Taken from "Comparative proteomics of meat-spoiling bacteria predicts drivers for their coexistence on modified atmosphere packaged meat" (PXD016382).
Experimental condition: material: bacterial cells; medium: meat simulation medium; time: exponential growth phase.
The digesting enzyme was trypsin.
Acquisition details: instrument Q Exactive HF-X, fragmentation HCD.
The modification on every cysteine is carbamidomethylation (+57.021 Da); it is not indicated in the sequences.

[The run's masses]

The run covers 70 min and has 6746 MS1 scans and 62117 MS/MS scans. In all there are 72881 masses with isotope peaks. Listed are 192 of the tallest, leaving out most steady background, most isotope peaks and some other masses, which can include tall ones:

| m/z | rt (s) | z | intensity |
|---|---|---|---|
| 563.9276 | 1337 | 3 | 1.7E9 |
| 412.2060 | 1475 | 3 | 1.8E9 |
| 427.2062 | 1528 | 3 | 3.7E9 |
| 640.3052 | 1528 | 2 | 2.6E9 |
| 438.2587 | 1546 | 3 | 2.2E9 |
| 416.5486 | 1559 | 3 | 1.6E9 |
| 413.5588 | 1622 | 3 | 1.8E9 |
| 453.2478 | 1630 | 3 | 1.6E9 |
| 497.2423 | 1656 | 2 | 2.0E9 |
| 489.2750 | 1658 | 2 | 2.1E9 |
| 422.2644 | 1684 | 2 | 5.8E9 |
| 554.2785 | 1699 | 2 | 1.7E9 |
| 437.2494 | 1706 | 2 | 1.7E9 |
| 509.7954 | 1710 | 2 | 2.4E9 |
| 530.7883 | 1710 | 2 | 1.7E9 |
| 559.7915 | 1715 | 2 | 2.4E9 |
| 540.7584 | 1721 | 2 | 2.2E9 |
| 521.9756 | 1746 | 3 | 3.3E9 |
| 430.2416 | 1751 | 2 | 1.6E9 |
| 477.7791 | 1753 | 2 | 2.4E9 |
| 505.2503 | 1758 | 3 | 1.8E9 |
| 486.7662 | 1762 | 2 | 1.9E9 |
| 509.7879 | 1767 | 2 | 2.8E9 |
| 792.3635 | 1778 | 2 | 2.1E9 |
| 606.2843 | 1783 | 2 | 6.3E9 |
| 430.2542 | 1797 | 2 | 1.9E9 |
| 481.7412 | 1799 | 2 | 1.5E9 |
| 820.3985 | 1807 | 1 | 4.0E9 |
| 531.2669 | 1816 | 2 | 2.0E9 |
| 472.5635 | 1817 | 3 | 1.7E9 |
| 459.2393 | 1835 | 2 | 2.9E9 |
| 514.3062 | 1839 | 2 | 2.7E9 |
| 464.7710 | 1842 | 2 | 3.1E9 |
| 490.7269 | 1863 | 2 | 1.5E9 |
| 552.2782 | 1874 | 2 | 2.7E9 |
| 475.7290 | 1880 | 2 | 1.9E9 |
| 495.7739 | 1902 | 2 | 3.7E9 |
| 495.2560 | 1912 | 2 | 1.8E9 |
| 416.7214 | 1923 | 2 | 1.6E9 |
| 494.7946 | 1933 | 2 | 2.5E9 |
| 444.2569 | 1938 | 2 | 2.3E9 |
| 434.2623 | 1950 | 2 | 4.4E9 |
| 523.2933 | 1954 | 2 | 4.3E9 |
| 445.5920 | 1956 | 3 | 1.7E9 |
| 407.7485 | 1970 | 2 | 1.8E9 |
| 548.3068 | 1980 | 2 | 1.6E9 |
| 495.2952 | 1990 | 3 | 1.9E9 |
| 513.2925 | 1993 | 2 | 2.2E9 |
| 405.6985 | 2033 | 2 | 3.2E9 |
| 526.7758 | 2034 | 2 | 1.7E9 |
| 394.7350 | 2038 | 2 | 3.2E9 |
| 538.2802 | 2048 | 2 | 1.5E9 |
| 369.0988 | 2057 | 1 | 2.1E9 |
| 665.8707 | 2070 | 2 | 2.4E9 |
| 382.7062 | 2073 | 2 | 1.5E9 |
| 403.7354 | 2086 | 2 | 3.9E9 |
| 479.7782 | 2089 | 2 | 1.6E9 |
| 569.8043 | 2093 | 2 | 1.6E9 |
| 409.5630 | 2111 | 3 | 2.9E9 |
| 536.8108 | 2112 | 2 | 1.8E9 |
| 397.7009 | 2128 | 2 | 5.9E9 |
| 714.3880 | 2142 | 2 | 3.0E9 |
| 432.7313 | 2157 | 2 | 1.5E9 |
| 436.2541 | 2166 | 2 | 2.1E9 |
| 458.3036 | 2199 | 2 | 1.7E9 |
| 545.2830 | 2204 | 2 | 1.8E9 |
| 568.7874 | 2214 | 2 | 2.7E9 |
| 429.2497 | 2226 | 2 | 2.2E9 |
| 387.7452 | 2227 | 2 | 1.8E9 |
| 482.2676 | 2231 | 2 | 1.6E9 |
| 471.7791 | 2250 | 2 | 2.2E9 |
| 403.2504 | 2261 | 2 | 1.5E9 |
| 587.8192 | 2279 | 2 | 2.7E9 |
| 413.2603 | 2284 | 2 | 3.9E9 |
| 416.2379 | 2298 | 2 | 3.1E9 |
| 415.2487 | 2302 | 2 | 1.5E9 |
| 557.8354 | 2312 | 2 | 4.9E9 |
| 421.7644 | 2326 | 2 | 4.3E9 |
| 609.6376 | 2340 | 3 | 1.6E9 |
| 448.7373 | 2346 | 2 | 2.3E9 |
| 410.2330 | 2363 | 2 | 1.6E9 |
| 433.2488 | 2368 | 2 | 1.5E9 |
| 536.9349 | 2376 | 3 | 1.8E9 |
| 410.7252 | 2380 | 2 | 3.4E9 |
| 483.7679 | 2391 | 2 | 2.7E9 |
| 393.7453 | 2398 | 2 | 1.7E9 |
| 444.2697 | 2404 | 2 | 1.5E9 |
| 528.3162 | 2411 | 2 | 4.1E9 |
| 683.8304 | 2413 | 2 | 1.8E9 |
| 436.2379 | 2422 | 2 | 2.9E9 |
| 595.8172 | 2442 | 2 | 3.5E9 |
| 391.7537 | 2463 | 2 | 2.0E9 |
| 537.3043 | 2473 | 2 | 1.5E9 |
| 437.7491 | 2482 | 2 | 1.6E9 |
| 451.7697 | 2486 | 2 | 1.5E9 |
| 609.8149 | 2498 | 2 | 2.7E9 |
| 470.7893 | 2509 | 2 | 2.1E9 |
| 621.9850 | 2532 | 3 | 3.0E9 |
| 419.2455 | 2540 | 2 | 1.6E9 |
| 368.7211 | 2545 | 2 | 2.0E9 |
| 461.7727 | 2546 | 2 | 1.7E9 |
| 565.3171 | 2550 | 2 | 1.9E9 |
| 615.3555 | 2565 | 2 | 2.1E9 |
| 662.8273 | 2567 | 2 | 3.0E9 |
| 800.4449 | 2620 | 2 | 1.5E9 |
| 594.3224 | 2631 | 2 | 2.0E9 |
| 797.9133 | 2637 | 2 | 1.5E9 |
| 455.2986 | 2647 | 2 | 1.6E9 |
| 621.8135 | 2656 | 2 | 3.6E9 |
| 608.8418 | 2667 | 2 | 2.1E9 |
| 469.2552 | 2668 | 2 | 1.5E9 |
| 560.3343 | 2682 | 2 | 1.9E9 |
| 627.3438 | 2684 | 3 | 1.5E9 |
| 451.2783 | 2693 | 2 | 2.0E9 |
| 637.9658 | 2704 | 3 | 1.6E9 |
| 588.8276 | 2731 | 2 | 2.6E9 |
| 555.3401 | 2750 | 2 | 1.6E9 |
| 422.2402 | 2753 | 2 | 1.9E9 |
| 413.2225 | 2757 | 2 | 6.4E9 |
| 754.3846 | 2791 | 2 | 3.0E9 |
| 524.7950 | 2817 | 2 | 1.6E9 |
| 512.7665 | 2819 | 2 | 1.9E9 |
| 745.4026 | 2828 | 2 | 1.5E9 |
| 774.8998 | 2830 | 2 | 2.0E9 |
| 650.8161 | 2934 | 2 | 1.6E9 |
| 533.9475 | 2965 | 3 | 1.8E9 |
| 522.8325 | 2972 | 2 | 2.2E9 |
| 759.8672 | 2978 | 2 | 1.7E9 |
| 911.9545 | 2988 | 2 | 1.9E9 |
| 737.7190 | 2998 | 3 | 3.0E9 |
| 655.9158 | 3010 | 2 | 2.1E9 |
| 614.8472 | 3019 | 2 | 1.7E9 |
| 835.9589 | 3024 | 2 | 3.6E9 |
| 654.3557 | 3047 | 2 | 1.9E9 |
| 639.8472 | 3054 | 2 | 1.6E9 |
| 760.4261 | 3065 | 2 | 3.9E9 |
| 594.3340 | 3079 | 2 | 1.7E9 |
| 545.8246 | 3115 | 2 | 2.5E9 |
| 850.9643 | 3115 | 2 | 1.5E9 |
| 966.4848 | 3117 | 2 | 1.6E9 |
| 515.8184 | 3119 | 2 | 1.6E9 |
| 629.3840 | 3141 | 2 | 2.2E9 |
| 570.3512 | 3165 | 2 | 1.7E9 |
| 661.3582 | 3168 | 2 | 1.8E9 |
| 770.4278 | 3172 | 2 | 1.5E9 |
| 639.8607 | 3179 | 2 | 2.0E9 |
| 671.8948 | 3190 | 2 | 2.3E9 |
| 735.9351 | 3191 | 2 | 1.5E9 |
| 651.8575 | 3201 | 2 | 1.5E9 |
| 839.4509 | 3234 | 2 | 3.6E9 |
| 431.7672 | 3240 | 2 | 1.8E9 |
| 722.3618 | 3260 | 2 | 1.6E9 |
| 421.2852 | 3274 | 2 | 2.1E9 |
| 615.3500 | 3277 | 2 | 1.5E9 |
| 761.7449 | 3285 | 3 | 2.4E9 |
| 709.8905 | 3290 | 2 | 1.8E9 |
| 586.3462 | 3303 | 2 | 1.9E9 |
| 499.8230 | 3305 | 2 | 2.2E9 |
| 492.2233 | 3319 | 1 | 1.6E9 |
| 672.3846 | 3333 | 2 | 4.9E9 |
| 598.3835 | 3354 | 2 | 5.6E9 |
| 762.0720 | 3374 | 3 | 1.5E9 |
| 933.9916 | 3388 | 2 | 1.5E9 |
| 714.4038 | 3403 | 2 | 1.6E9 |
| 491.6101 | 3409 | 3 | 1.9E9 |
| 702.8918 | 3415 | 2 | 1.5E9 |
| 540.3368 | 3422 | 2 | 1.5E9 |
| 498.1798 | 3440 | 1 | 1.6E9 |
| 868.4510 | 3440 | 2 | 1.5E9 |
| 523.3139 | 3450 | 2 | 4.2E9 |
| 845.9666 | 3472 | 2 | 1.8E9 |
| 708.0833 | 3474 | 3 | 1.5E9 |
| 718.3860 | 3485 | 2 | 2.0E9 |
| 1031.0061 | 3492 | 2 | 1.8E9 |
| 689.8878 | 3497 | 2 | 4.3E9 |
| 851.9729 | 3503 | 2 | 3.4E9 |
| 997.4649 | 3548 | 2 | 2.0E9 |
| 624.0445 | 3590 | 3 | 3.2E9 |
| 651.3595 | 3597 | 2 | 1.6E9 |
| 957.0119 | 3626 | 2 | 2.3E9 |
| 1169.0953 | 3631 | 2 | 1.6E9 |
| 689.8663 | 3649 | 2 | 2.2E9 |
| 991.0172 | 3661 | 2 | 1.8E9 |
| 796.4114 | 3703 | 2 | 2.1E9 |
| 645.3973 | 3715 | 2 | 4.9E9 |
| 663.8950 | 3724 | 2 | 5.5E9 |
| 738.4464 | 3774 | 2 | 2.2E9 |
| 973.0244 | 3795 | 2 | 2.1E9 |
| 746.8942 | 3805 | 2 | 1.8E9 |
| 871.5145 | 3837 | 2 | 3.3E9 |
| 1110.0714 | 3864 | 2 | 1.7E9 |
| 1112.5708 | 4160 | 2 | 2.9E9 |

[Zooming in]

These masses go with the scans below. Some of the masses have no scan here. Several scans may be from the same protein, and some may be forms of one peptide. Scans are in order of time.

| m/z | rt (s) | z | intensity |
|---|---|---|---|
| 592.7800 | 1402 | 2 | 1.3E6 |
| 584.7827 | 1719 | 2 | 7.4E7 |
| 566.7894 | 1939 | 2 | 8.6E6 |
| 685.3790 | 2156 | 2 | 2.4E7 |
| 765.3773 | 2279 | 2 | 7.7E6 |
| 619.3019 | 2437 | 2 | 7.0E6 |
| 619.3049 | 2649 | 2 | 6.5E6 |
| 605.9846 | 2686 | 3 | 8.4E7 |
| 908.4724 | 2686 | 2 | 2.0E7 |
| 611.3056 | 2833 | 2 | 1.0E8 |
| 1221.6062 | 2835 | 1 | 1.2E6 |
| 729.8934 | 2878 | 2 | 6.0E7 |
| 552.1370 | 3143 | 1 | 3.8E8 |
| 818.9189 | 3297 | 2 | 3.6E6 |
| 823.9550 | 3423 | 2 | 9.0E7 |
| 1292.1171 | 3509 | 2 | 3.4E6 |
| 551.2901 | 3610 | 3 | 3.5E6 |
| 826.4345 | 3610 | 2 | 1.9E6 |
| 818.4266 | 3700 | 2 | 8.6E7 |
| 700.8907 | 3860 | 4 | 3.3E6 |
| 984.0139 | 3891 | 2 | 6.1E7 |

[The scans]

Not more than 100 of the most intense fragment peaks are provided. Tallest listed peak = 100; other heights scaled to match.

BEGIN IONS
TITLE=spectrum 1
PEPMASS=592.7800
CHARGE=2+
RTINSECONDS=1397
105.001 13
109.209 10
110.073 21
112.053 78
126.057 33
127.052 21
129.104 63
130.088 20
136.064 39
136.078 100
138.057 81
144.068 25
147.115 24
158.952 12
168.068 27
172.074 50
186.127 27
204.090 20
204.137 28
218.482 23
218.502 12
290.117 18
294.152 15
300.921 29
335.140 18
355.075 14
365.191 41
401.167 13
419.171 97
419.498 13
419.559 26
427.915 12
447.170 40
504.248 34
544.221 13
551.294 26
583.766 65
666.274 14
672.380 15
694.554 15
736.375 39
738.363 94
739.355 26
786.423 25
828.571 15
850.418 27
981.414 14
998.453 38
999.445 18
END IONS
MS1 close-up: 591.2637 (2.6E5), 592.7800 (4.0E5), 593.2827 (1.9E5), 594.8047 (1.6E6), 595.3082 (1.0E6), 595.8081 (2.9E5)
Peak identities: y1-18 (129.104) | y1-17 (130.088) | Y immonium (136.078) | y1 (147.115) | b2 (172.074) | y2 (294.152) | b3 (335.140) | y3 (365.191) | y5 (551.294) | y7-64 (672.380) | y7 (736.375) | y8-64 (786.423) | y8 (850.418)
Candidates:
#1 GNYNGQSVAM[Oxidation]K 0.99
From: Peptidoglycan hydrolase (MX635_13425, A0AAW8RCK6)

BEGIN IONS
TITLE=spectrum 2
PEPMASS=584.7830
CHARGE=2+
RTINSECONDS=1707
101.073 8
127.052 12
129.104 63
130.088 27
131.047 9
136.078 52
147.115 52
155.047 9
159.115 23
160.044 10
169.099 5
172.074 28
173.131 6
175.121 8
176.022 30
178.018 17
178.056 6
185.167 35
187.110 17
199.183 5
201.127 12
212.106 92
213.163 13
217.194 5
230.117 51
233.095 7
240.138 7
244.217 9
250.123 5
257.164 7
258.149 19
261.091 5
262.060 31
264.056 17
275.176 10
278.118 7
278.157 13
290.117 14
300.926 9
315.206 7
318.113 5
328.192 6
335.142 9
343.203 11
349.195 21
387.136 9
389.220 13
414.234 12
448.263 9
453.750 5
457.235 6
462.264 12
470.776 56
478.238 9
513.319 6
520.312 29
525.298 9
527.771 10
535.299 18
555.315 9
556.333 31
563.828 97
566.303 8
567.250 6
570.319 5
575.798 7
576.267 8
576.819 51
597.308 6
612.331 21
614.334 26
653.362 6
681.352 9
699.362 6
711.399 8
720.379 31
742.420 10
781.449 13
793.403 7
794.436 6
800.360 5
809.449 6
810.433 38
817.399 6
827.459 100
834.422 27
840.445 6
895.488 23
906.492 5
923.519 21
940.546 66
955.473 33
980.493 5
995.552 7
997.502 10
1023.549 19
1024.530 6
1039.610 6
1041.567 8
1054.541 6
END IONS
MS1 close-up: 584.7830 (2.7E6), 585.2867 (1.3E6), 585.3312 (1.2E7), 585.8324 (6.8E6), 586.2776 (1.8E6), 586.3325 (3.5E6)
Relative to scan 1, this peptide measures about 15.99 Da lighter. The peaks in common include scan 1's b2, b3 and y1. Moved by the same mass: scan 1's y2 to 278.157, y3 to 349.195, y5 to 535.299, y7 to 720.379, y8 to 834.422.
Peak identities: Q immonium (101.073) | y1-18 (129.104) | y1-17 (130.088) | Y immonium (136.078) | y1 (147.115) | b2-17 (155.047) | b2 (172.074) | y2 (278.157) | b3-17 (318.113) | b3 (335.142) | y3 (349.195) | y4 (448.263) | y5 (535.299) | parent-17^2+ (576.267) | y7 (720.379) | y8-17 (817.399) | y8 (834.422)
Candidates:
#1 GNYNGQSVAMK 0.99
From: Peptidoglycan hydrolase (MX635_13425, A0AAW8RCK6)

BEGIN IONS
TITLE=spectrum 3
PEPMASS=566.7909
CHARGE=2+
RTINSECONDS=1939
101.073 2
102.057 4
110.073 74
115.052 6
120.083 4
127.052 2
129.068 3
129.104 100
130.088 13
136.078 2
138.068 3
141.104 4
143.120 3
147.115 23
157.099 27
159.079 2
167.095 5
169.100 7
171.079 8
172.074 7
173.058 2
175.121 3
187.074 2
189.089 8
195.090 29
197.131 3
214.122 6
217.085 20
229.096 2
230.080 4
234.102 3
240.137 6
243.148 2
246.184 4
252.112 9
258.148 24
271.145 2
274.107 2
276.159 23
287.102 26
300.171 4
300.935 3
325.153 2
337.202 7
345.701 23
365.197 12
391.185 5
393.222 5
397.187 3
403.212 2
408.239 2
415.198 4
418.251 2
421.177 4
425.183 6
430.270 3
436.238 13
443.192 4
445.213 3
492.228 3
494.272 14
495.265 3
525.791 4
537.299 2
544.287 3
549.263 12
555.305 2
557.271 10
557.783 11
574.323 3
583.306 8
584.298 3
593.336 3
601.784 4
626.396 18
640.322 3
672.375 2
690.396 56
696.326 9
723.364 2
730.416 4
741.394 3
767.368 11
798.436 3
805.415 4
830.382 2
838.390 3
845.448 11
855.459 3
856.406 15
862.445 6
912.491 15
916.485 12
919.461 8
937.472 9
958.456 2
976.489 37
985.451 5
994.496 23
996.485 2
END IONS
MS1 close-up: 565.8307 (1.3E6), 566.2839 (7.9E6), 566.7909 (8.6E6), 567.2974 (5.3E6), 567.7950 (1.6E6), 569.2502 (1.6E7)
Peak identities: a2 (129.104) | y1-17 (130.088) | y1 (147.115) | b2 (157.099) | internal GGG (172.074) | b3 (214.122) | internal GGD (230.080) | a4 (243.148) | y2 (246.184) | b4 (271.145) | internal GGGD (287.102) | y6^2+ (345.701) | y3 (393.222) | y7^2+ (403.212) | a6 (415.198) | b6-18 (425.183) | y4-64 (430.270) | b6 (443.192) | y4 (494.272) | internal PVTM[Oxidation]V (544.287) | y5 (593.336) | y6-64 (626.396) | y6 (690.396) | y8 (862.445) | y10-64 (912.491) | y9 (919.461) | y10 (976.489)
Candidates:
#1 GVGGGDPVTM[Oxidation]VK 0.90
From: Glutamate-1-semialdehyde 2,1-aminomutase (hemL, A0A7Z8G5I0)
Apparently also in the isolation window: HGGIAFGTDEK (2+), giving b2 (195.090) | b3 (252.112) | y2 (276.159) | b4 (365.197) | y3 (391.185) | b5 (436.238) | y5 (549.263) | b6 (583.306) | y6 (696.326) | y7 (767.368) | b9 (856.406) | y9 (937.472) | b10 (985.451) | y10 (994.496)

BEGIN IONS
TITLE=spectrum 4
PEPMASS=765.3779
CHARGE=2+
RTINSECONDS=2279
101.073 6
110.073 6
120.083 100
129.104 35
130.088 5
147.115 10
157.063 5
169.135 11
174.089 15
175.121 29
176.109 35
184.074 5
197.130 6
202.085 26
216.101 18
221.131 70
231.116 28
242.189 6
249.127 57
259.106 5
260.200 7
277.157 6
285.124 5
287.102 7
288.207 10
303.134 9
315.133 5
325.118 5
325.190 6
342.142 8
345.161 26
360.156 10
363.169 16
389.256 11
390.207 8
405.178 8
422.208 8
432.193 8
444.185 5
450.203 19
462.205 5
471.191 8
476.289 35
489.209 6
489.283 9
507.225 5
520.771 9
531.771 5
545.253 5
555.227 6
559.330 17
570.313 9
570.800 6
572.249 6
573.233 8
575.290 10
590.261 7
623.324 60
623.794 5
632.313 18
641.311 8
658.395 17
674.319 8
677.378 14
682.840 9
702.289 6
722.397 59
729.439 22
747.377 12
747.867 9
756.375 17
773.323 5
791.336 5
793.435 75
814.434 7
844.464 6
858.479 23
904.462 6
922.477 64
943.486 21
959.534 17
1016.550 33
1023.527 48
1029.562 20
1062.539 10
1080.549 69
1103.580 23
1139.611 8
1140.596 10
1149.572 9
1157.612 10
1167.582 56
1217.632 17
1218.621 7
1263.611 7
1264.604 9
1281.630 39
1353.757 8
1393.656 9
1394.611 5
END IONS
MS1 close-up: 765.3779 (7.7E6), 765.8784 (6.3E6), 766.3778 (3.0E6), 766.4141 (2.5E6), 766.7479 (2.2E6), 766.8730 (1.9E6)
Peak identities: F immonium (120.083) | internal NS-28 (174.089) | y1 (175.121) | internal NS-18 (184.074) | internal NS (202.085) | internal TN (216.101) | a2 (221.131) | b2-18 (231.116) | b2 (249.127) | internal NSG (259.106) | internal TNS-18 (285.124) | y2 (288.207) | internal TNS (303.134) | b3-18 (345.161) | internal TNSG (360.156) | b3 (363.169) | y3 (389.256) | a4 (422.208) | b4-18 (432.193) | b4 (450.203) | y4 (476.289) | b5-18 (489.209) | b5 (507.225) | y10-18^2+ (531.771) | y5-64 (559.330) | y11-18^2+ (575.290) | b6-18 (590.261) | y5 (623.324) | y12-18^2+ (632.313) | y12^2+ (641.311) | y6-64 (658.395) | y13-18^2+ (682.840) | y6 (722.397) | y7-64 (729.439) | parent-18^2+ (756.375) | b8-17 (791.336) | y7 (793.435) | y8-64 (858.479) | y8-18 (904.462) | y8 (922.477) | y9-64 (959.534) | y10-64 (1016.550) | y9 (1023.527) | y10-18 (1062.539) | y10 (1080.549) | y11-64 (1103.580) | y11-18 (1149.572) | y11 (1167.582) | y12-64 (1217.632) | y12-18 (1263.611) | y12-17 (1264.604) | y12 (1281.630)
Candidates:
#1 FTNSGTEAVM[Oxidation]STIR 0.99
From: Glutamate-1-semialdehyde 2,1-aminomutase (hemL, A0A7Z8G5I0)

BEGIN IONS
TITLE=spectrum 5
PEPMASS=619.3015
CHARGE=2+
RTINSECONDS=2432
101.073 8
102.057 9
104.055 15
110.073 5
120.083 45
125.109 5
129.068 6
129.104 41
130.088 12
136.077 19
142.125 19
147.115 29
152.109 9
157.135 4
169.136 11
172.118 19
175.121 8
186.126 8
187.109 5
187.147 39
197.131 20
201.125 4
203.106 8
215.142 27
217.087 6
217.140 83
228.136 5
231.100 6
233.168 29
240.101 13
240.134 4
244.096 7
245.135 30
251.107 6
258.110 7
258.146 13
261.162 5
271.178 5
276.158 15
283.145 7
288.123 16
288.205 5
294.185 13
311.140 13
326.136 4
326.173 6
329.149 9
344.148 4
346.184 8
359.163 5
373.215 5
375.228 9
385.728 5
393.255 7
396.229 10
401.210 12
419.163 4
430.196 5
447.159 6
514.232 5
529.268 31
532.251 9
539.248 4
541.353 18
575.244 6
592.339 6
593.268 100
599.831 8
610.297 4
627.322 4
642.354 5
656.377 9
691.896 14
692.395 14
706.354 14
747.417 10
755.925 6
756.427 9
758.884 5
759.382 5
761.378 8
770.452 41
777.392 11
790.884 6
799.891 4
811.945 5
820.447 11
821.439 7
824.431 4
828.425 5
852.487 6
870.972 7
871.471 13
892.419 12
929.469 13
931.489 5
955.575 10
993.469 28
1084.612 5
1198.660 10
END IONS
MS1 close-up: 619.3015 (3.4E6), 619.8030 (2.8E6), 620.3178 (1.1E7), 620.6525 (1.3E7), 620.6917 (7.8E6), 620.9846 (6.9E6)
Peak identities: M immonium (104.055) | y1-18 (129.104) | y1-17 (130.088) | y1 (147.115) | a2 (217.140) | b2 (245.135) | internal TDA (288.123) | b3 (346.184) | internal LTDA (401.210) | internal PSM[Oxidation]D (447.159) | y5-64 (529.268) | b5 (532.251) | y5 (593.268) | parent-18^2+ (610.297) | b6-18 (627.322) | y6-64 (642.354) | y6 (706.354) | y7-18 (759.382) | y7 (777.392) | y8-64 (828.425) | y8 (892.419) | y9-64 (929.469) | y9 (993.469)
Candidates:
#1 MLTDAIPSM[Oxidation]DK 0.99
From: Glutamate-1-semialdehyde 2,1-aminomutase (hemL, A0A7Z8G5I0)

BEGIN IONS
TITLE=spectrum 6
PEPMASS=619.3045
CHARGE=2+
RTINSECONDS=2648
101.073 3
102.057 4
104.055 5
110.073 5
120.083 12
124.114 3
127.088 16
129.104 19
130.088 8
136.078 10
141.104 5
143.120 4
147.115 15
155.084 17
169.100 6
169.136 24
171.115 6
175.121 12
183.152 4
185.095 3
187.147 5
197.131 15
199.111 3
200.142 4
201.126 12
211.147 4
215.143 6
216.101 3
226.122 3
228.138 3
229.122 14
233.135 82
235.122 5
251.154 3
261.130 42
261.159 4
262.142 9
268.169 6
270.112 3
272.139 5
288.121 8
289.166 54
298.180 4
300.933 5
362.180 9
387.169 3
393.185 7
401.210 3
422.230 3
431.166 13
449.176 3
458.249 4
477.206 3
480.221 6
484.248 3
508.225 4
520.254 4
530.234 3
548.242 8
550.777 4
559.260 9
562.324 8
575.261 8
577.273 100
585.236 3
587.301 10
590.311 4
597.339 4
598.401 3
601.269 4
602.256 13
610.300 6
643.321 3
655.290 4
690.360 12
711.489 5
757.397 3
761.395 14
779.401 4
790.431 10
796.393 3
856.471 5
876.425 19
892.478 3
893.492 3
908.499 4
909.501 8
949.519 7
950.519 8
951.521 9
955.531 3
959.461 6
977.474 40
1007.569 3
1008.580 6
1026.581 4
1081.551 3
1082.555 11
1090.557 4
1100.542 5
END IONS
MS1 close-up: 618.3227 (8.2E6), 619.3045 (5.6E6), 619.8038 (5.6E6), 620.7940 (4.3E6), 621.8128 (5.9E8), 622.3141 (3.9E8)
Peak identities: M immonium (104.055) | y1-18 (129.104) | y1-17 (130.088) | y1 (147.115) | internal IP-28 (183.152) | internal PS (185.095) | internal LT-28 (187.147) | b2-64 (197.131) | internal IP (211.147) | internal LT (215.143) | a2 (233.135) | b2 (261.130) | y2 (262.142) | internal TDA-18 (270.112) | internal TDA (288.121) | b3-64 (298.180) | b3 (362.180) | y3 (393.185) | internal LTDA (401.210) | internal PSMD (431.166) | b4 (477.206) | y4 (480.221) | b5-64 (484.248) | a5 (520.254) | b5-18 (530.234) | b5 (548.242) | y5-18 (559.260) | y5 (577.273) | parent-64^2+ (587.301) | parent-18^2+ (610.300) | b6-18 (643.321) | y6 (690.360) | y7 (761.395) | y8 (876.425) | y9-18 (959.461) | y9 (977.474) | y10 (1090.557)
Candidates:
#1 M[Oxidation]LTDAIPSMDK 0.99
From: Glutamate-1-semialdehyde 2,1-aminomutase (hemL, A0A7Z8G5I0)

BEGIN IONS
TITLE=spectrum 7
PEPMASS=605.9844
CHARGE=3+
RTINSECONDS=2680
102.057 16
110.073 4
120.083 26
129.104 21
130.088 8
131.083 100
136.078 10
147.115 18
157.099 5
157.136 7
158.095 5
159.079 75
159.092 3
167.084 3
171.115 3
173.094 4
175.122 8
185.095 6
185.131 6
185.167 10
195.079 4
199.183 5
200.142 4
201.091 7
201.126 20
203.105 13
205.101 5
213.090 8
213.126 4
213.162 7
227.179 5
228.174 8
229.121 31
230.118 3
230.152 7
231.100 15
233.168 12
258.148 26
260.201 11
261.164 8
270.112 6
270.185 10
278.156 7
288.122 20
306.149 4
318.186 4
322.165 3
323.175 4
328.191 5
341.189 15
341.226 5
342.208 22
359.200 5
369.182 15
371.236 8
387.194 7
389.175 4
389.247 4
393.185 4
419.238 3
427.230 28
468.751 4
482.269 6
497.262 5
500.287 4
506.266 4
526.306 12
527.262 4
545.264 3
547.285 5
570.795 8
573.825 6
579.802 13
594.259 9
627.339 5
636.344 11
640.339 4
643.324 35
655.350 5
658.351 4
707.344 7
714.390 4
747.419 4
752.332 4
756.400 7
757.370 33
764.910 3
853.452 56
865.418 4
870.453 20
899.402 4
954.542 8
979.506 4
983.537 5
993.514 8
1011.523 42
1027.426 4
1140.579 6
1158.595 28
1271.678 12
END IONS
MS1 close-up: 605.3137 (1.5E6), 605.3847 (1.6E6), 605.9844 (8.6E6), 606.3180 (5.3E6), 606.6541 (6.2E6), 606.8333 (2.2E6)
Peak identities: E immonium (102.057) | H immonium (110.073) | F immonium (120.083) | y1-18 (129.104) | y1-17 (130.088) | a2 (131.083) | y1 (147.115) | internal GV (157.099) | b2 (159.079) | internal AE-28 (173.094) | internal VL-28 (185.167) | internal AE (201.091) | internal ET-28 (203.105) | internal FG (205.101) | internal ET-18 (213.090) | internal VL (213.162) | internal ET (231.100) | internal LF-28 (233.168) | internal TGV (258.148) | y2 (260.201) | internal LF (261.164) | b3-18 (270.112) | internal GVL (270.185) | b3 (288.122) | internal FGT (306.149) | internal LFG (318.186) | y3-18 (371.236) | internal ETGV (387.194) | b4 (389.175) | y3 (389.247) | internal LFGT (419.238) | y7^2+ (427.230) | y8-18^2+ (468.751) | y9-18^2+ (497.262) | y9^2+ (506.266) | y4 (526.306) | b6 (545.264) | y10-18^2+ (570.795) | y10^2+ (579.802) | internal PTEHE (594.259) | y11-18^2+ (627.339) | y11^2+ (636.344) | b7-18 (640.339) | y5 (655.350) | b7 (658.351) | internal PTEHEI (707.344) | y13^2+ (714.390) | y6 (756.400) | y14^2+ (764.910) | y7 (853.452) | y9-18 (993.514) | y9 (1011.523) | y10-18 (1140.579) | y10 (1158.595) | y11 (1271.678)
Candidates:
#1 SAETGVLFGTPTEHEIK 0.99
From: Glutamate-1-semialdehyde 2,1-aminomutase (hemL, A0A7Z8G5I0)

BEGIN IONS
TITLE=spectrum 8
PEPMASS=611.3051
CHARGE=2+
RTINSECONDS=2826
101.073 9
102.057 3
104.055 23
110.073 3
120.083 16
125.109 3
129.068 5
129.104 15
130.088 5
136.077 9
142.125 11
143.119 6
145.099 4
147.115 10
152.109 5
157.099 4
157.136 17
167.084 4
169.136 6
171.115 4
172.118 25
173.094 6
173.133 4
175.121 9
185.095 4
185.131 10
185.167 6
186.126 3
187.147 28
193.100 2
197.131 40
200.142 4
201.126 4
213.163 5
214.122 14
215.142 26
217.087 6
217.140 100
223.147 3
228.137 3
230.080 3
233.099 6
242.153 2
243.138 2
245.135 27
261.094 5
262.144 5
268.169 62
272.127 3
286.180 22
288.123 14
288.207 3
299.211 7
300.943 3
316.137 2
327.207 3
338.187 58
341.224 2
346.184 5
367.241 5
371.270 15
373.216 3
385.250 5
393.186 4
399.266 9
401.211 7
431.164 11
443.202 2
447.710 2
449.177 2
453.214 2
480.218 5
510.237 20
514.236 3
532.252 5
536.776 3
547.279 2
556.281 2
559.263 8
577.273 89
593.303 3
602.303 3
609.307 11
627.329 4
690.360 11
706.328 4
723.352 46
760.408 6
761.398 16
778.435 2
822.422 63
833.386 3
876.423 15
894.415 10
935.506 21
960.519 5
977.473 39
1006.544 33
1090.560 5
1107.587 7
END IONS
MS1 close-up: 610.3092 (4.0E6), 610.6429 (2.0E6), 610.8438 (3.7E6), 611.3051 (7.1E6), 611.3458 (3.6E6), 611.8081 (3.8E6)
Compared with scan 5, the neutral mass is about 15.99 Da lighter. The peaks in common include scan 5's b2, b3, b5 and y1. Shifted by that mass: that scan's y5 to 577.273, y6 to 690.360, y7 to 761.398, y8 to 876.423, y9 to 977.473.
Peak identities: M immonium (104.055) | y1-18 (129.104) | y1-17 (130.088) | y1 (147.115) | a2 (217.140) | b2 (245.135) | y2 (262.144) | internal TDA (288.123) | internal PSM (316.137) | b3 (346.184) | y3 (393.186) | internal LTDA (401.211) | internal PSMD (431.164) | b4-18 (443.202) | y4 (480.218) | b5-18 (514.236) | b5 (532.252) | y10-18^2+ (536.776) | y5-18 (559.263) | y5 (577.273) | parent-18^2+ (602.303) | b6-18 (627.329) | y6 (690.360) | y7 (761.398) | y8 (876.423) | y9 (977.473) | y10 (1090.560)
Candidates:
#1 MLTDAIPSMDK 0.99
From: Glutamate-1-semialdehyde 2,1-aminomutase (hemL, A0A7Z8G5I0)
Apparently also in the isolation window: LTAIVNVGDYR (2+), giving y1 (175.121) | b2 (215.142) | b3 (286.180) | y2 (338.187) | b4 (399.266) | y3 (453.214) | y4 (510.237) | y5 (609.307) | y6 (723.352) | y7 (822.422) | y8 (935.506) | y9 (1006.544) | y10 (1107.587)

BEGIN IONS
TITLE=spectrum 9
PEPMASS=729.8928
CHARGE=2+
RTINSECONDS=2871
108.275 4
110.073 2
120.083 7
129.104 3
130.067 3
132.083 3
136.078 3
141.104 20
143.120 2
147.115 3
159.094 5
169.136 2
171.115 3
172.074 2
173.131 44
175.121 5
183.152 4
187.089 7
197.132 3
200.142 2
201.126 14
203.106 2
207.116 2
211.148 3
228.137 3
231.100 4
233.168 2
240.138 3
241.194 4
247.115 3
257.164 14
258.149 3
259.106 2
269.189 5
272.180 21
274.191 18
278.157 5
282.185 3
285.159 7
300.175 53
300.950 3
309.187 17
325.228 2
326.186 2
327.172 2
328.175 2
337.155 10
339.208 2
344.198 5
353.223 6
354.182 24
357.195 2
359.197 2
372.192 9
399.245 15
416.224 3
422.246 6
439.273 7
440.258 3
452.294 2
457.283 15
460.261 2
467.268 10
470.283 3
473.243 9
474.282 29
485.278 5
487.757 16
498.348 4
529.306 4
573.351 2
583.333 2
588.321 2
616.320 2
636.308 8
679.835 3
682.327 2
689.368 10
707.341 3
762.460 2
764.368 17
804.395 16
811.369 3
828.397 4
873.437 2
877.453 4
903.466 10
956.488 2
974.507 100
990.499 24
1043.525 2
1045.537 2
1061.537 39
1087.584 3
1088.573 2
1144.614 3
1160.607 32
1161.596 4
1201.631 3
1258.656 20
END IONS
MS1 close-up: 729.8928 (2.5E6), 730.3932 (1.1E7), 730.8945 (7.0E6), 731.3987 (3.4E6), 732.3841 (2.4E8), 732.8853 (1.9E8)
Peak identities: y1-18 (129.104) | Y immonium (136.078) | y1 (147.115) | internal GGG (172.074) | a2 (173.131) | b2 (201.126) | internal IGG (228.137) | b3-18 (240.138) | b3 (258.149) | internal IGGG (285.159) | internal PIGA (339.208) | a5 (344.198) | b5-18 (354.182) | y3 (359.197) | b5 (372.192) | y4 (416.224) | a6 (457.283) | b6-18 (467.268) | y5 (473.243) | b6 (485.278) | y10^2+ (487.757) | y6 (636.308) | y7 (707.341) | y8 (764.368) | y9 (877.453) | y10-18 (956.488) | y10 (974.507) | y11 (1087.584) | y12 (1144.614) | y13 (1201.631) | y14 (1258.656)
Candidates:
#1 SIGGGLPIGAYGGPDK 0.99
From: Glutamate-1-semialdehyde 2,1-aminomutase (hemL, A0A7Z8G5I0)
Apparently also in the isolation window: LWVASVDTQADVR (2+), giving y1 (175.121) | y2 (274.191) | b2 (300.175) | b3 (399.245) | y4 (460.261) | b4 (470.283) | y5 (588.321) | y6 (689.368) | y7 (804.395) | y8 (903.466) | y9 (990.499) | y10 (1061.537) | y11 (1160.607)

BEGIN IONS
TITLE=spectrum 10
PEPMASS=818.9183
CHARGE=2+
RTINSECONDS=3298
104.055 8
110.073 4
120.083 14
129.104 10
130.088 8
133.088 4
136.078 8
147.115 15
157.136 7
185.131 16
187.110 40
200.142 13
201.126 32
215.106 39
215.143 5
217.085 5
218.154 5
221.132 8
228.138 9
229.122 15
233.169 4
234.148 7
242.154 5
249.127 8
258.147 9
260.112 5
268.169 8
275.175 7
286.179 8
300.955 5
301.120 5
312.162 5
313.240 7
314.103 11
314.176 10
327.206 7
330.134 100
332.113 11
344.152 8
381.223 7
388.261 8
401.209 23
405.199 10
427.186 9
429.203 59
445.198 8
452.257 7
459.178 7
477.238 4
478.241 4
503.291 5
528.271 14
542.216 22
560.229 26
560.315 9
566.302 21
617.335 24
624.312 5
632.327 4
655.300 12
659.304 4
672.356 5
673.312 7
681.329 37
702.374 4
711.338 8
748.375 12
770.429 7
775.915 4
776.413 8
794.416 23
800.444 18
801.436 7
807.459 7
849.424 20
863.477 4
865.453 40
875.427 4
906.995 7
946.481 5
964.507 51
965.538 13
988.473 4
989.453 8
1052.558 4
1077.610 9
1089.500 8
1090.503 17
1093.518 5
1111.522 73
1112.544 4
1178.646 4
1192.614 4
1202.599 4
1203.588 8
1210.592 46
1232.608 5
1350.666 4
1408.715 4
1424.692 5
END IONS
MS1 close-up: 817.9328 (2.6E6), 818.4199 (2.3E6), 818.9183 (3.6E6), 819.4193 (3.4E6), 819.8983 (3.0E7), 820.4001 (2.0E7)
Peak identities: F immonium (120.083) | y1-18 (129.104) | y1-17 (130.088) | y1 (147.115) | a2 (201.126) | b2 (229.122) | y2 (234.148) | internal N[Deamidated]NA (301.120) | internal DDT-18 (314.103) | internal DDT (332.113) | b3 (344.152) | y3 (381.223) | internal IDDT (445.198) | y4 (452.257) | b4 (459.178) | b5-18 (542.216) | b5 (560.229) | y5 (566.302) | b6-18 (655.300) | b6 (673.312) | y6 (681.329) | y7-18 (776.413) | y7 (794.416) | y8 (865.453) | y10 (1077.610) | y13 (1408.715)
Candidates:
#1 DIDDTIVAIN[Deamidated]NAFSK 0.98
From: Glutamate-1-semialdehyde 2,1-aminomutase (hemL, A0A7Z8G5I0)

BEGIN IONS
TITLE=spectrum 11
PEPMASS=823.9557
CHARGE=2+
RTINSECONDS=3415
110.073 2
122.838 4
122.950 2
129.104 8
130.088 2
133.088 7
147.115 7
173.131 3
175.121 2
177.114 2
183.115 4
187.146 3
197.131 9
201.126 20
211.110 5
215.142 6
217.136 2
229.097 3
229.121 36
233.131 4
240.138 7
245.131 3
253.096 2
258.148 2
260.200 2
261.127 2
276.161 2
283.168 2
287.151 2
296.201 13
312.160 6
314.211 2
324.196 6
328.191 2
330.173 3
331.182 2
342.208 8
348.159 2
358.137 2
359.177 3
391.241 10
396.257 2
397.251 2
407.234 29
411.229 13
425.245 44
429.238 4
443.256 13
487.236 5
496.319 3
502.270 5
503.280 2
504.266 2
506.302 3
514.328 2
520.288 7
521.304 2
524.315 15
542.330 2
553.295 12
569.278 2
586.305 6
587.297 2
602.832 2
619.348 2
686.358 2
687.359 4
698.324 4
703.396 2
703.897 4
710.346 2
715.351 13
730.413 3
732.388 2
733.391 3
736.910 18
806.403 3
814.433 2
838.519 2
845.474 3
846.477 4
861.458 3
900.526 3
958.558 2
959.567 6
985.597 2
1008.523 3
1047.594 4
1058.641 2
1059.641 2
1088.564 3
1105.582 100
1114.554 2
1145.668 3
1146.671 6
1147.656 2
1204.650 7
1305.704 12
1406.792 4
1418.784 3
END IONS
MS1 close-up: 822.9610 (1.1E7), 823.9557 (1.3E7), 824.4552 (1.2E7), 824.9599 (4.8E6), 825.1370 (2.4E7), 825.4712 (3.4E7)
Peak identities: y1-18 (129.104) | y1-17 (130.088) | y1 (147.115) | internal IT-28 (187.146) | internal VP (197.131) | a2 (201.126) | b2-18 (211.110) | internal IT (215.142) | internal PF-28 (217.136) | b2 (229.121) | internal PF (245.131) | a3 (314.211) | b3-18 (324.196) | b3 (342.208) | internal PFN (359.177) | y3 (391.241) | b4-18 (425.245) | b4 (443.256) | internal PFNQ (487.236) | y4-18 (502.270) | a5 (514.328) | y4 (520.288) | b5-18 (524.315) | b5 (542.330) | y9^2+ (553.295) | internal PFNQV (586.305) | y10^2+ (602.832) | y5 (619.348) | internal PFNQVE (715.351) | y7 (861.458) | y8 (1008.523) | y9-17 (1088.564) | y9 (1105.582) | y10 (1204.650) | y11 (1305.704) | y12 (1418.784)
Candidates:
#1 EVITVPFNQVEPFK 0.99
From: Glutamate-1-semialdehyde 2,1-aminomutase (hemL, A0A7Z8G5I0)

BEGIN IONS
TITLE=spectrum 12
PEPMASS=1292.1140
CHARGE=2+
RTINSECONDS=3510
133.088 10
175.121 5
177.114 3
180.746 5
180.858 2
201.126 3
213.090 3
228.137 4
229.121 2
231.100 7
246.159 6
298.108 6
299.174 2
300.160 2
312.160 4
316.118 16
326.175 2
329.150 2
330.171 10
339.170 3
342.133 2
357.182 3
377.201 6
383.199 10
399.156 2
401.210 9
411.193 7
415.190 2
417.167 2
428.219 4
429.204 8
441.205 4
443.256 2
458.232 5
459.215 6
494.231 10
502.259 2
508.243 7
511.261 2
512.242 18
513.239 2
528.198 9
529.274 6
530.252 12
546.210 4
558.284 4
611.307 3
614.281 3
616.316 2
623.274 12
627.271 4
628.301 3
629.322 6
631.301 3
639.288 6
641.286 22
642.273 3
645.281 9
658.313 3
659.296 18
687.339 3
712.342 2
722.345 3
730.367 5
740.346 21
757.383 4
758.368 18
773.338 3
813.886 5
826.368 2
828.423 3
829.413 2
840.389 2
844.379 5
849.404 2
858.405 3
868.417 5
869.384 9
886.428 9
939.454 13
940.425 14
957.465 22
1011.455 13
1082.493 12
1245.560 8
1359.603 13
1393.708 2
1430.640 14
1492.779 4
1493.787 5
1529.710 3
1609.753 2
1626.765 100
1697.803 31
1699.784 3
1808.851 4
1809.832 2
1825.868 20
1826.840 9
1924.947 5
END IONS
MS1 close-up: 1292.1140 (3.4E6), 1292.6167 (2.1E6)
Peak identities: y1 (175.121) | internal DI-28 (201.126) | internal TE-18 (213.090) | internal VQ (228.137) | internal DI (229.121) | internal TE (231.100) | y2 (246.159) | b3-18 (298.108) | internal VQA (299.174) | internal ADI (300.160) | internal DIT-18 (312.160) | b3 (316.118) | internal DIT (330.171) | internal EVQ-18 (339.170) | internal EVQ (357.182) | y3 (377.201) | a4 (401.210) | b4-18 (411.193) | internal EVQA (428.219) | b4 (429.204) | internal ITEV (443.256) | internal TEVQ (458.232) | internal DITE (459.215) | a5 (502.259) | y4 (508.243) | b5-18 (512.242) | b5 (530.252) | internal PVANYA (616.316) | a6 (631.301) | y5 (639.288) | b6-18 (641.286) | b6 (659.296) | a7 (730.367) | b7 (758.368) | y15^2+ (813.886) | y16^2+ (849.404) | b8-18 (868.417) | y7 (869.384) | b8 (886.428) | b9-18 (939.454) | y8 (940.425) | b9 (957.465) | y9 (1011.455) | y10 (1082.493) | y11 (1245.560) | y12 (1359.603) | y13 (1430.640) | y14 (1529.710) | y15 (1626.765) | y16 (1697.803) | y17-17 (1808.851) | y17 (1825.868) | y18 (1924.947)
Candidates:
#1 EADITEVQAPVANYAAAETMMMAR 0.99
From: Peptidoglycan hydrolase (MX635_13425, A0AAW8RCK6)

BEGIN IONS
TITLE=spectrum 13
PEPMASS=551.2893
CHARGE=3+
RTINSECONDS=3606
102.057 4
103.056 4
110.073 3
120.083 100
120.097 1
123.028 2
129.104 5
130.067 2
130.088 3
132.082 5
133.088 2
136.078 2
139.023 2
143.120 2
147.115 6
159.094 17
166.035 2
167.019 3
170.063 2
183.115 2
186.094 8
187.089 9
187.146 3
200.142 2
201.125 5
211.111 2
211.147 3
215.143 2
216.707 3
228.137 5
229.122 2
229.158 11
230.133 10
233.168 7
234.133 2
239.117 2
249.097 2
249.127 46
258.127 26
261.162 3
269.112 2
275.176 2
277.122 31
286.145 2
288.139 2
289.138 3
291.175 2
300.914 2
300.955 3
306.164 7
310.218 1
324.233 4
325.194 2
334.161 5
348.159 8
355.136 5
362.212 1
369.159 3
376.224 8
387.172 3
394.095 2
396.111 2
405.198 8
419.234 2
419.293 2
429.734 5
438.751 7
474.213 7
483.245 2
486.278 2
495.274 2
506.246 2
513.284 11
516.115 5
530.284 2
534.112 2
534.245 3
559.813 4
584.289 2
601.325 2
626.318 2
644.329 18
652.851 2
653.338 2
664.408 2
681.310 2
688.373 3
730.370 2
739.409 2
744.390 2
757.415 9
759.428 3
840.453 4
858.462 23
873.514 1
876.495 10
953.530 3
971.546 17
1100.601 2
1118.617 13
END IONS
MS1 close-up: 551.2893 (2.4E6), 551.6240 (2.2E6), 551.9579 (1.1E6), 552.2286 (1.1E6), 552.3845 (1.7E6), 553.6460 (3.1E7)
Peak identities: E immonium (102.057) | H immonium (110.073) | F immonium (120.083) | y1-18 (129.104) | y1-17 (130.088) | y1 (147.115) | W immonium (159.094) | internal LT-28 (187.146) | internal LT (215.143) | internal AW-28 (230.133) | internal FL-28 (233.168) | internal HT (239.117) | a2 (249.127) | internal AW (258.127) | internal FL (261.162) | internal MH (269.112) | y2 (275.176) | b2 (277.122) | internal WF-28 (306.164) | internal WF (334.161) | b3 (348.159) | internal FLT (362.212) | internal EAW-18 (369.159) | y3 (376.224) | internal EAW (387.172) | internal AWF (405.198) | y7^2+ (429.734) | internal TIMH (483.245) | y8^2+ (486.278) | y4-18 (495.274) | a4 (506.246) | y4 (513.284) | b4 (534.245) | y9^2+ (559.813) | y5-18 (626.318) | y5 (644.329) | y10^2+ (652.851) | b5 (681.310) | y11^2+ (688.373) | y6-18 (739.409) | y12-17^2+ (744.390) | y6 (757.415) | y7-18 (840.453) | y7 (858.462) | y8-18 (953.530) | y8 (971.546) | y9-18 (1100.601) | y9 (1118.617)
Candidates:
#1 FEAWFLTIMHTQK 0.99
From: Glutamate-1-semialdehyde 2,1-aminomutase (hemL, A0A7Z8G5I0)

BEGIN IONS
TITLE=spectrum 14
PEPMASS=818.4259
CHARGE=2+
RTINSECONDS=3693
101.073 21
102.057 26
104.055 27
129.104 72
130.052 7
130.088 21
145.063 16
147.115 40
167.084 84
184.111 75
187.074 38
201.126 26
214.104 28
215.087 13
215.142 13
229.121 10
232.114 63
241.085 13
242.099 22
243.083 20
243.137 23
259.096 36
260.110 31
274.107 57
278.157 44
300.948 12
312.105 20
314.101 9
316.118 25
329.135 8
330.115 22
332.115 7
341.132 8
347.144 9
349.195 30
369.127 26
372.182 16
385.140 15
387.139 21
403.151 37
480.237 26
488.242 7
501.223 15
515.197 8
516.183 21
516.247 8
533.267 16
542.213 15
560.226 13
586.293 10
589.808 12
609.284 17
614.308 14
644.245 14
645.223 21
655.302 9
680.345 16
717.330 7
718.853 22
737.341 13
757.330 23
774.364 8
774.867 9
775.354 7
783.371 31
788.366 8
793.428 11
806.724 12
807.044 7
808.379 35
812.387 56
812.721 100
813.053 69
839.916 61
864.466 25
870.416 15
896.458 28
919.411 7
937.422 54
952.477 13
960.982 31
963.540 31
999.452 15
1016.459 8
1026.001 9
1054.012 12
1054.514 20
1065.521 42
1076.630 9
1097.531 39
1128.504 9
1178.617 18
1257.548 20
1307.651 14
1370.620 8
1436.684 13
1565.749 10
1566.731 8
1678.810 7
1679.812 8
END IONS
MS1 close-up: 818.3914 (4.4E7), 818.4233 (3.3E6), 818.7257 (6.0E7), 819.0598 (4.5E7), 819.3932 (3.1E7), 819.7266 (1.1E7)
Compared with scan 10, this peptide measures about 0.98 Da lighter. Recurring here: scan 10's b2, b5 and y1. Moved by the same mass: scan 10's y6 to 680.345, y7 to 793.428, y8 to 864.466, y10 to 1076.630.
Peak identities: y1-18 (129.104) | y1-17 (130.088) | y1 (147.115) | a2 (201.126) | b2 (229.121) | b5-18 (542.213) | b5 (560.226) | b6-18 (655.302) | y6 (680.345) | y7 (793.428) | y8 (864.466) | y9 (963.540) | y10 (1076.630)
Candidates:
#1 DIDDTIVAINNAFSK 0.90
From: Glutamate-1-semialdehyde 2,1-aminomutase (hemL, A0A7Z8G5I0)

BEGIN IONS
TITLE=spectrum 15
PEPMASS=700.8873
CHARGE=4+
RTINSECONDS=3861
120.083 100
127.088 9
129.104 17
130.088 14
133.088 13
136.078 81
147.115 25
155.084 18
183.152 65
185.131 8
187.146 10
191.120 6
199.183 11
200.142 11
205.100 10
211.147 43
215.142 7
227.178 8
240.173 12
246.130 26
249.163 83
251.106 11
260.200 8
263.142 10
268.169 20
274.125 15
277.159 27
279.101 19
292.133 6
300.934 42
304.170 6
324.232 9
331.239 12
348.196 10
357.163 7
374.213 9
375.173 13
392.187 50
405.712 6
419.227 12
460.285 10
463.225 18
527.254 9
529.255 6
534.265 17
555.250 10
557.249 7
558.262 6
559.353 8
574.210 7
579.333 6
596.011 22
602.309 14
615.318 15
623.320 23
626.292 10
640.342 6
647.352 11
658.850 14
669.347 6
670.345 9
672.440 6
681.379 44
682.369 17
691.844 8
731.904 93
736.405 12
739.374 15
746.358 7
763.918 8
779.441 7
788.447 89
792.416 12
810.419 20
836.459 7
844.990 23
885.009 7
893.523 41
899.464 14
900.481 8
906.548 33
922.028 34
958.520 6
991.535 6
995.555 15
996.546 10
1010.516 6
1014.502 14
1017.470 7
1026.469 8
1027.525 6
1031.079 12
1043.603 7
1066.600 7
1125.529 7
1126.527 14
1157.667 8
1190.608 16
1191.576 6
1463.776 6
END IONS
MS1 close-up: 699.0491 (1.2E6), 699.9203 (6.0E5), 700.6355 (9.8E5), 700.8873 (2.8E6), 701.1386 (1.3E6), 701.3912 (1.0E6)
Peak identities: F immonium (120.083) | internal GP-28 (127.088) | y1-18 (129.104) | y1-17 (130.088) | Y immonium (136.078) | y1 (147.115) | internal GP (155.084) | internal PI-28 (183.152) | internal LA (185.131) | internal IT-28 (187.146) | internal II-28 (199.183) | internal FG (205.100) | internal PI (211.147) | internal IT (215.142) | internal II (227.178) | a2 (249.163) | internal DY-28 (251.106) | y2 (260.200) | internal GPI (268.169) | b2 (277.159) | internal DY (279.101) | internal PII (324.232) | y3 (331.239) | internal YLA (348.196) | b3 (392.187) | y4 (460.285) | internal DYLA (463.225) | a4 (527.254) | b4 (555.250) | y5 (559.353) | y10^2+ (579.333) | y16^3+ (596.011) | y6 (672.440) | y12^2+ (681.379) | y13^2+ (731.904) | b6 (739.374) | y14-18^2+ (779.441) | y14^2+ (788.447) | b7 (810.419) | y15^2+ (844.990) | y16-17^2+ (885.009) | y16^2+ (893.523) | y8 (906.548) | y17^2+ (922.028) | y18^2+ (995.555) | b9 (1014.502) | y19^2+ (1031.079) | y9 (1043.603) | y20^2+ (1066.600) | y10 (1157.667)
Candidates:
#1 YIDYLAAFGPIITGFNHPHIVEAIK selected as M+1 0.99
From: Glutamate-1-semialdehyde 2,1-aminomutase (hemL, A0A7Z8G5I0)

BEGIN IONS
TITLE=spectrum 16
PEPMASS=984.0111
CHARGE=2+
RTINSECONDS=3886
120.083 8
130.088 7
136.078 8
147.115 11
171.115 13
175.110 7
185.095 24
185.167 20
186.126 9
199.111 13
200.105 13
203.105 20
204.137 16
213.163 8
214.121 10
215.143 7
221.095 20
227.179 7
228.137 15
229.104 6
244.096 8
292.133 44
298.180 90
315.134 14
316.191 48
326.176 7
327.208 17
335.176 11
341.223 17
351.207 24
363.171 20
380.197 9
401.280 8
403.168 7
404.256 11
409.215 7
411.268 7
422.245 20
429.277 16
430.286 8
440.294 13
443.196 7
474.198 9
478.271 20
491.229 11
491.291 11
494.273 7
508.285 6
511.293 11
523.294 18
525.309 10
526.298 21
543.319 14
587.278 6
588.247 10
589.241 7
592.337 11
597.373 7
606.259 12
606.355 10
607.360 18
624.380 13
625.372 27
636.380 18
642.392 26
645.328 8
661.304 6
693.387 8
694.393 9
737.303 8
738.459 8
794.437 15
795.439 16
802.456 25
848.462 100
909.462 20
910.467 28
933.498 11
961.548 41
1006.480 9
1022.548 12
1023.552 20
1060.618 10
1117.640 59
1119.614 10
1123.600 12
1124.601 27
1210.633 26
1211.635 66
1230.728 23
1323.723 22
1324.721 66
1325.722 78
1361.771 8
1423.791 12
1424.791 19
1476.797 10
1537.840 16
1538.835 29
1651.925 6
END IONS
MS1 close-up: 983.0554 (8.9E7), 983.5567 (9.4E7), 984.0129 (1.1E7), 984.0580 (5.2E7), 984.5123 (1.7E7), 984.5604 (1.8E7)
Peak identities: F immonium (120.083) | y1-17 (130.088) | Y immonium (136.078) | y1 (147.115) | y2-18 (186.126) | internal GAA (200.105) | y2 (204.137) | b2 (221.095) | b3 (292.133) | internal AQD (315.134) | internal IPD (326.176) | a4 (335.176) | y3 (351.207) | b4 (363.171) | y4 (422.245) | b5 (491.229) | y5 (523.294) | b6-18 (588.247) | b6 (606.259) | y6 (636.380) | b7 (737.303) | y8 (848.462) | y9 (961.548) | b10 (1006.480) | y10 (1060.618) | y11 (1117.640) | y12 (1230.728) | y13 (1361.771) | y14 (1476.797)
Candidates:
#1 YGAAQDMLGVIPDLTAFGK 0.99
From: Glutamate-1-semialdehyde 2,1-aminomutase (hemL, A0A7Z8G5I0)
Apparently also in the isolation window: TTLLNVLSTLDTTTSGSIK (2+), giving b2 (203.105) | b3 (316.191) | y4 (404.256) | b4 (429.277) | y5 (491.291) | b5 (543.319) | y6 (592.337) | b6 (642.392) | y7 (693.387) | y8 (794.437) | y9 (909.462) | y10 (1022.548) | y11 (1123.600) | y12 (1210.633) | y13 (1323.723)

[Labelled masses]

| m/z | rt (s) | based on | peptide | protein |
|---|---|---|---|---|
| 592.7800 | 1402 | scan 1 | GNYNGQSVAM[Oxidation]K | Peptidoglycan hydrolase (A0AAW8RCK6) |
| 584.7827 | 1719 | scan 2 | GNYNGQSVAMK | Peptidoglycan hydrolase (A0AAW8RCK6) |
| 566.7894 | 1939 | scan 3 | GVGGGDPVTM[Oxidation]VK | hemL |
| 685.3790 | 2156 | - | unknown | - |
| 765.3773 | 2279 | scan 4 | FTNSGTEAVM[Oxidation]STIR | hemL |
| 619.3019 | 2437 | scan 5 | MLTDAIPSM[Oxidation]DK | hemL |
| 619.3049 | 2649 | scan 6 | M[Oxidation]LTDAIPSMDK | hemL |
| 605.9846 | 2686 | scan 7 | SAETGVLFGTPTEHEIK | hemL |
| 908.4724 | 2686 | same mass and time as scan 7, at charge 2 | SAETGVLFGTPTEHEIK | hemL |
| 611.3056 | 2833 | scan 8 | MLTDAIPSMDK | hemL |
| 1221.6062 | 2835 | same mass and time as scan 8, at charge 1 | MLTDAIPSMDK | hemL |
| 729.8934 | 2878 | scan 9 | SIGGGLPIGAYGGPDK | hemL |
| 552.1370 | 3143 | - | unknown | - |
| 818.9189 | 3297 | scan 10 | DIDDTIVAIN[Deamidated]NAFSK | hemL |
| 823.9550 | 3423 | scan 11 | EVITVPFNQVEPFK | hemL |
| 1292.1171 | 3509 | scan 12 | EADITEVQAPVANYAAAETMMMAR | Peptidoglycan hydrolase (A0AAW8RCK6) |
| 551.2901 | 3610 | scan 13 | FEAWFLTIMHTQK | hemL |
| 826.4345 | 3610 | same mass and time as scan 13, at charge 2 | FEAWFLTIMHTQK | hemL |
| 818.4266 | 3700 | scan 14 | DIDDTIVAINNAFSK | hemL |
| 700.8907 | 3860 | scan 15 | YIDYLAAFGPIITGFNHPHIVEAIK selected as M+1 | hemL |
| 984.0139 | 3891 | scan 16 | YGAAQDMLGVIPDLTAFGK | hemL |

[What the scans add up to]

- Scans 1, 2 and 12: 2 peptides of Peptidoglycan hydrolase (MX635_13425, A0AAW8RCK6). These scans cover residues 143-166 and 223-233 of its 746 residues.
- Scans 3, 4, 5, 6, 7, 8, 9, 10, 11, 13, 14, 15 and 16: 10 peptides of Glutamate-1-semialdehyde 2,1-aminomutase (hemL, A0A7Z8G5I0). These scans cover residues 31-42, 56-80, 82-98, 102-112, 115-128, 179-192, 251-285 and 401-428 of its 430 residues.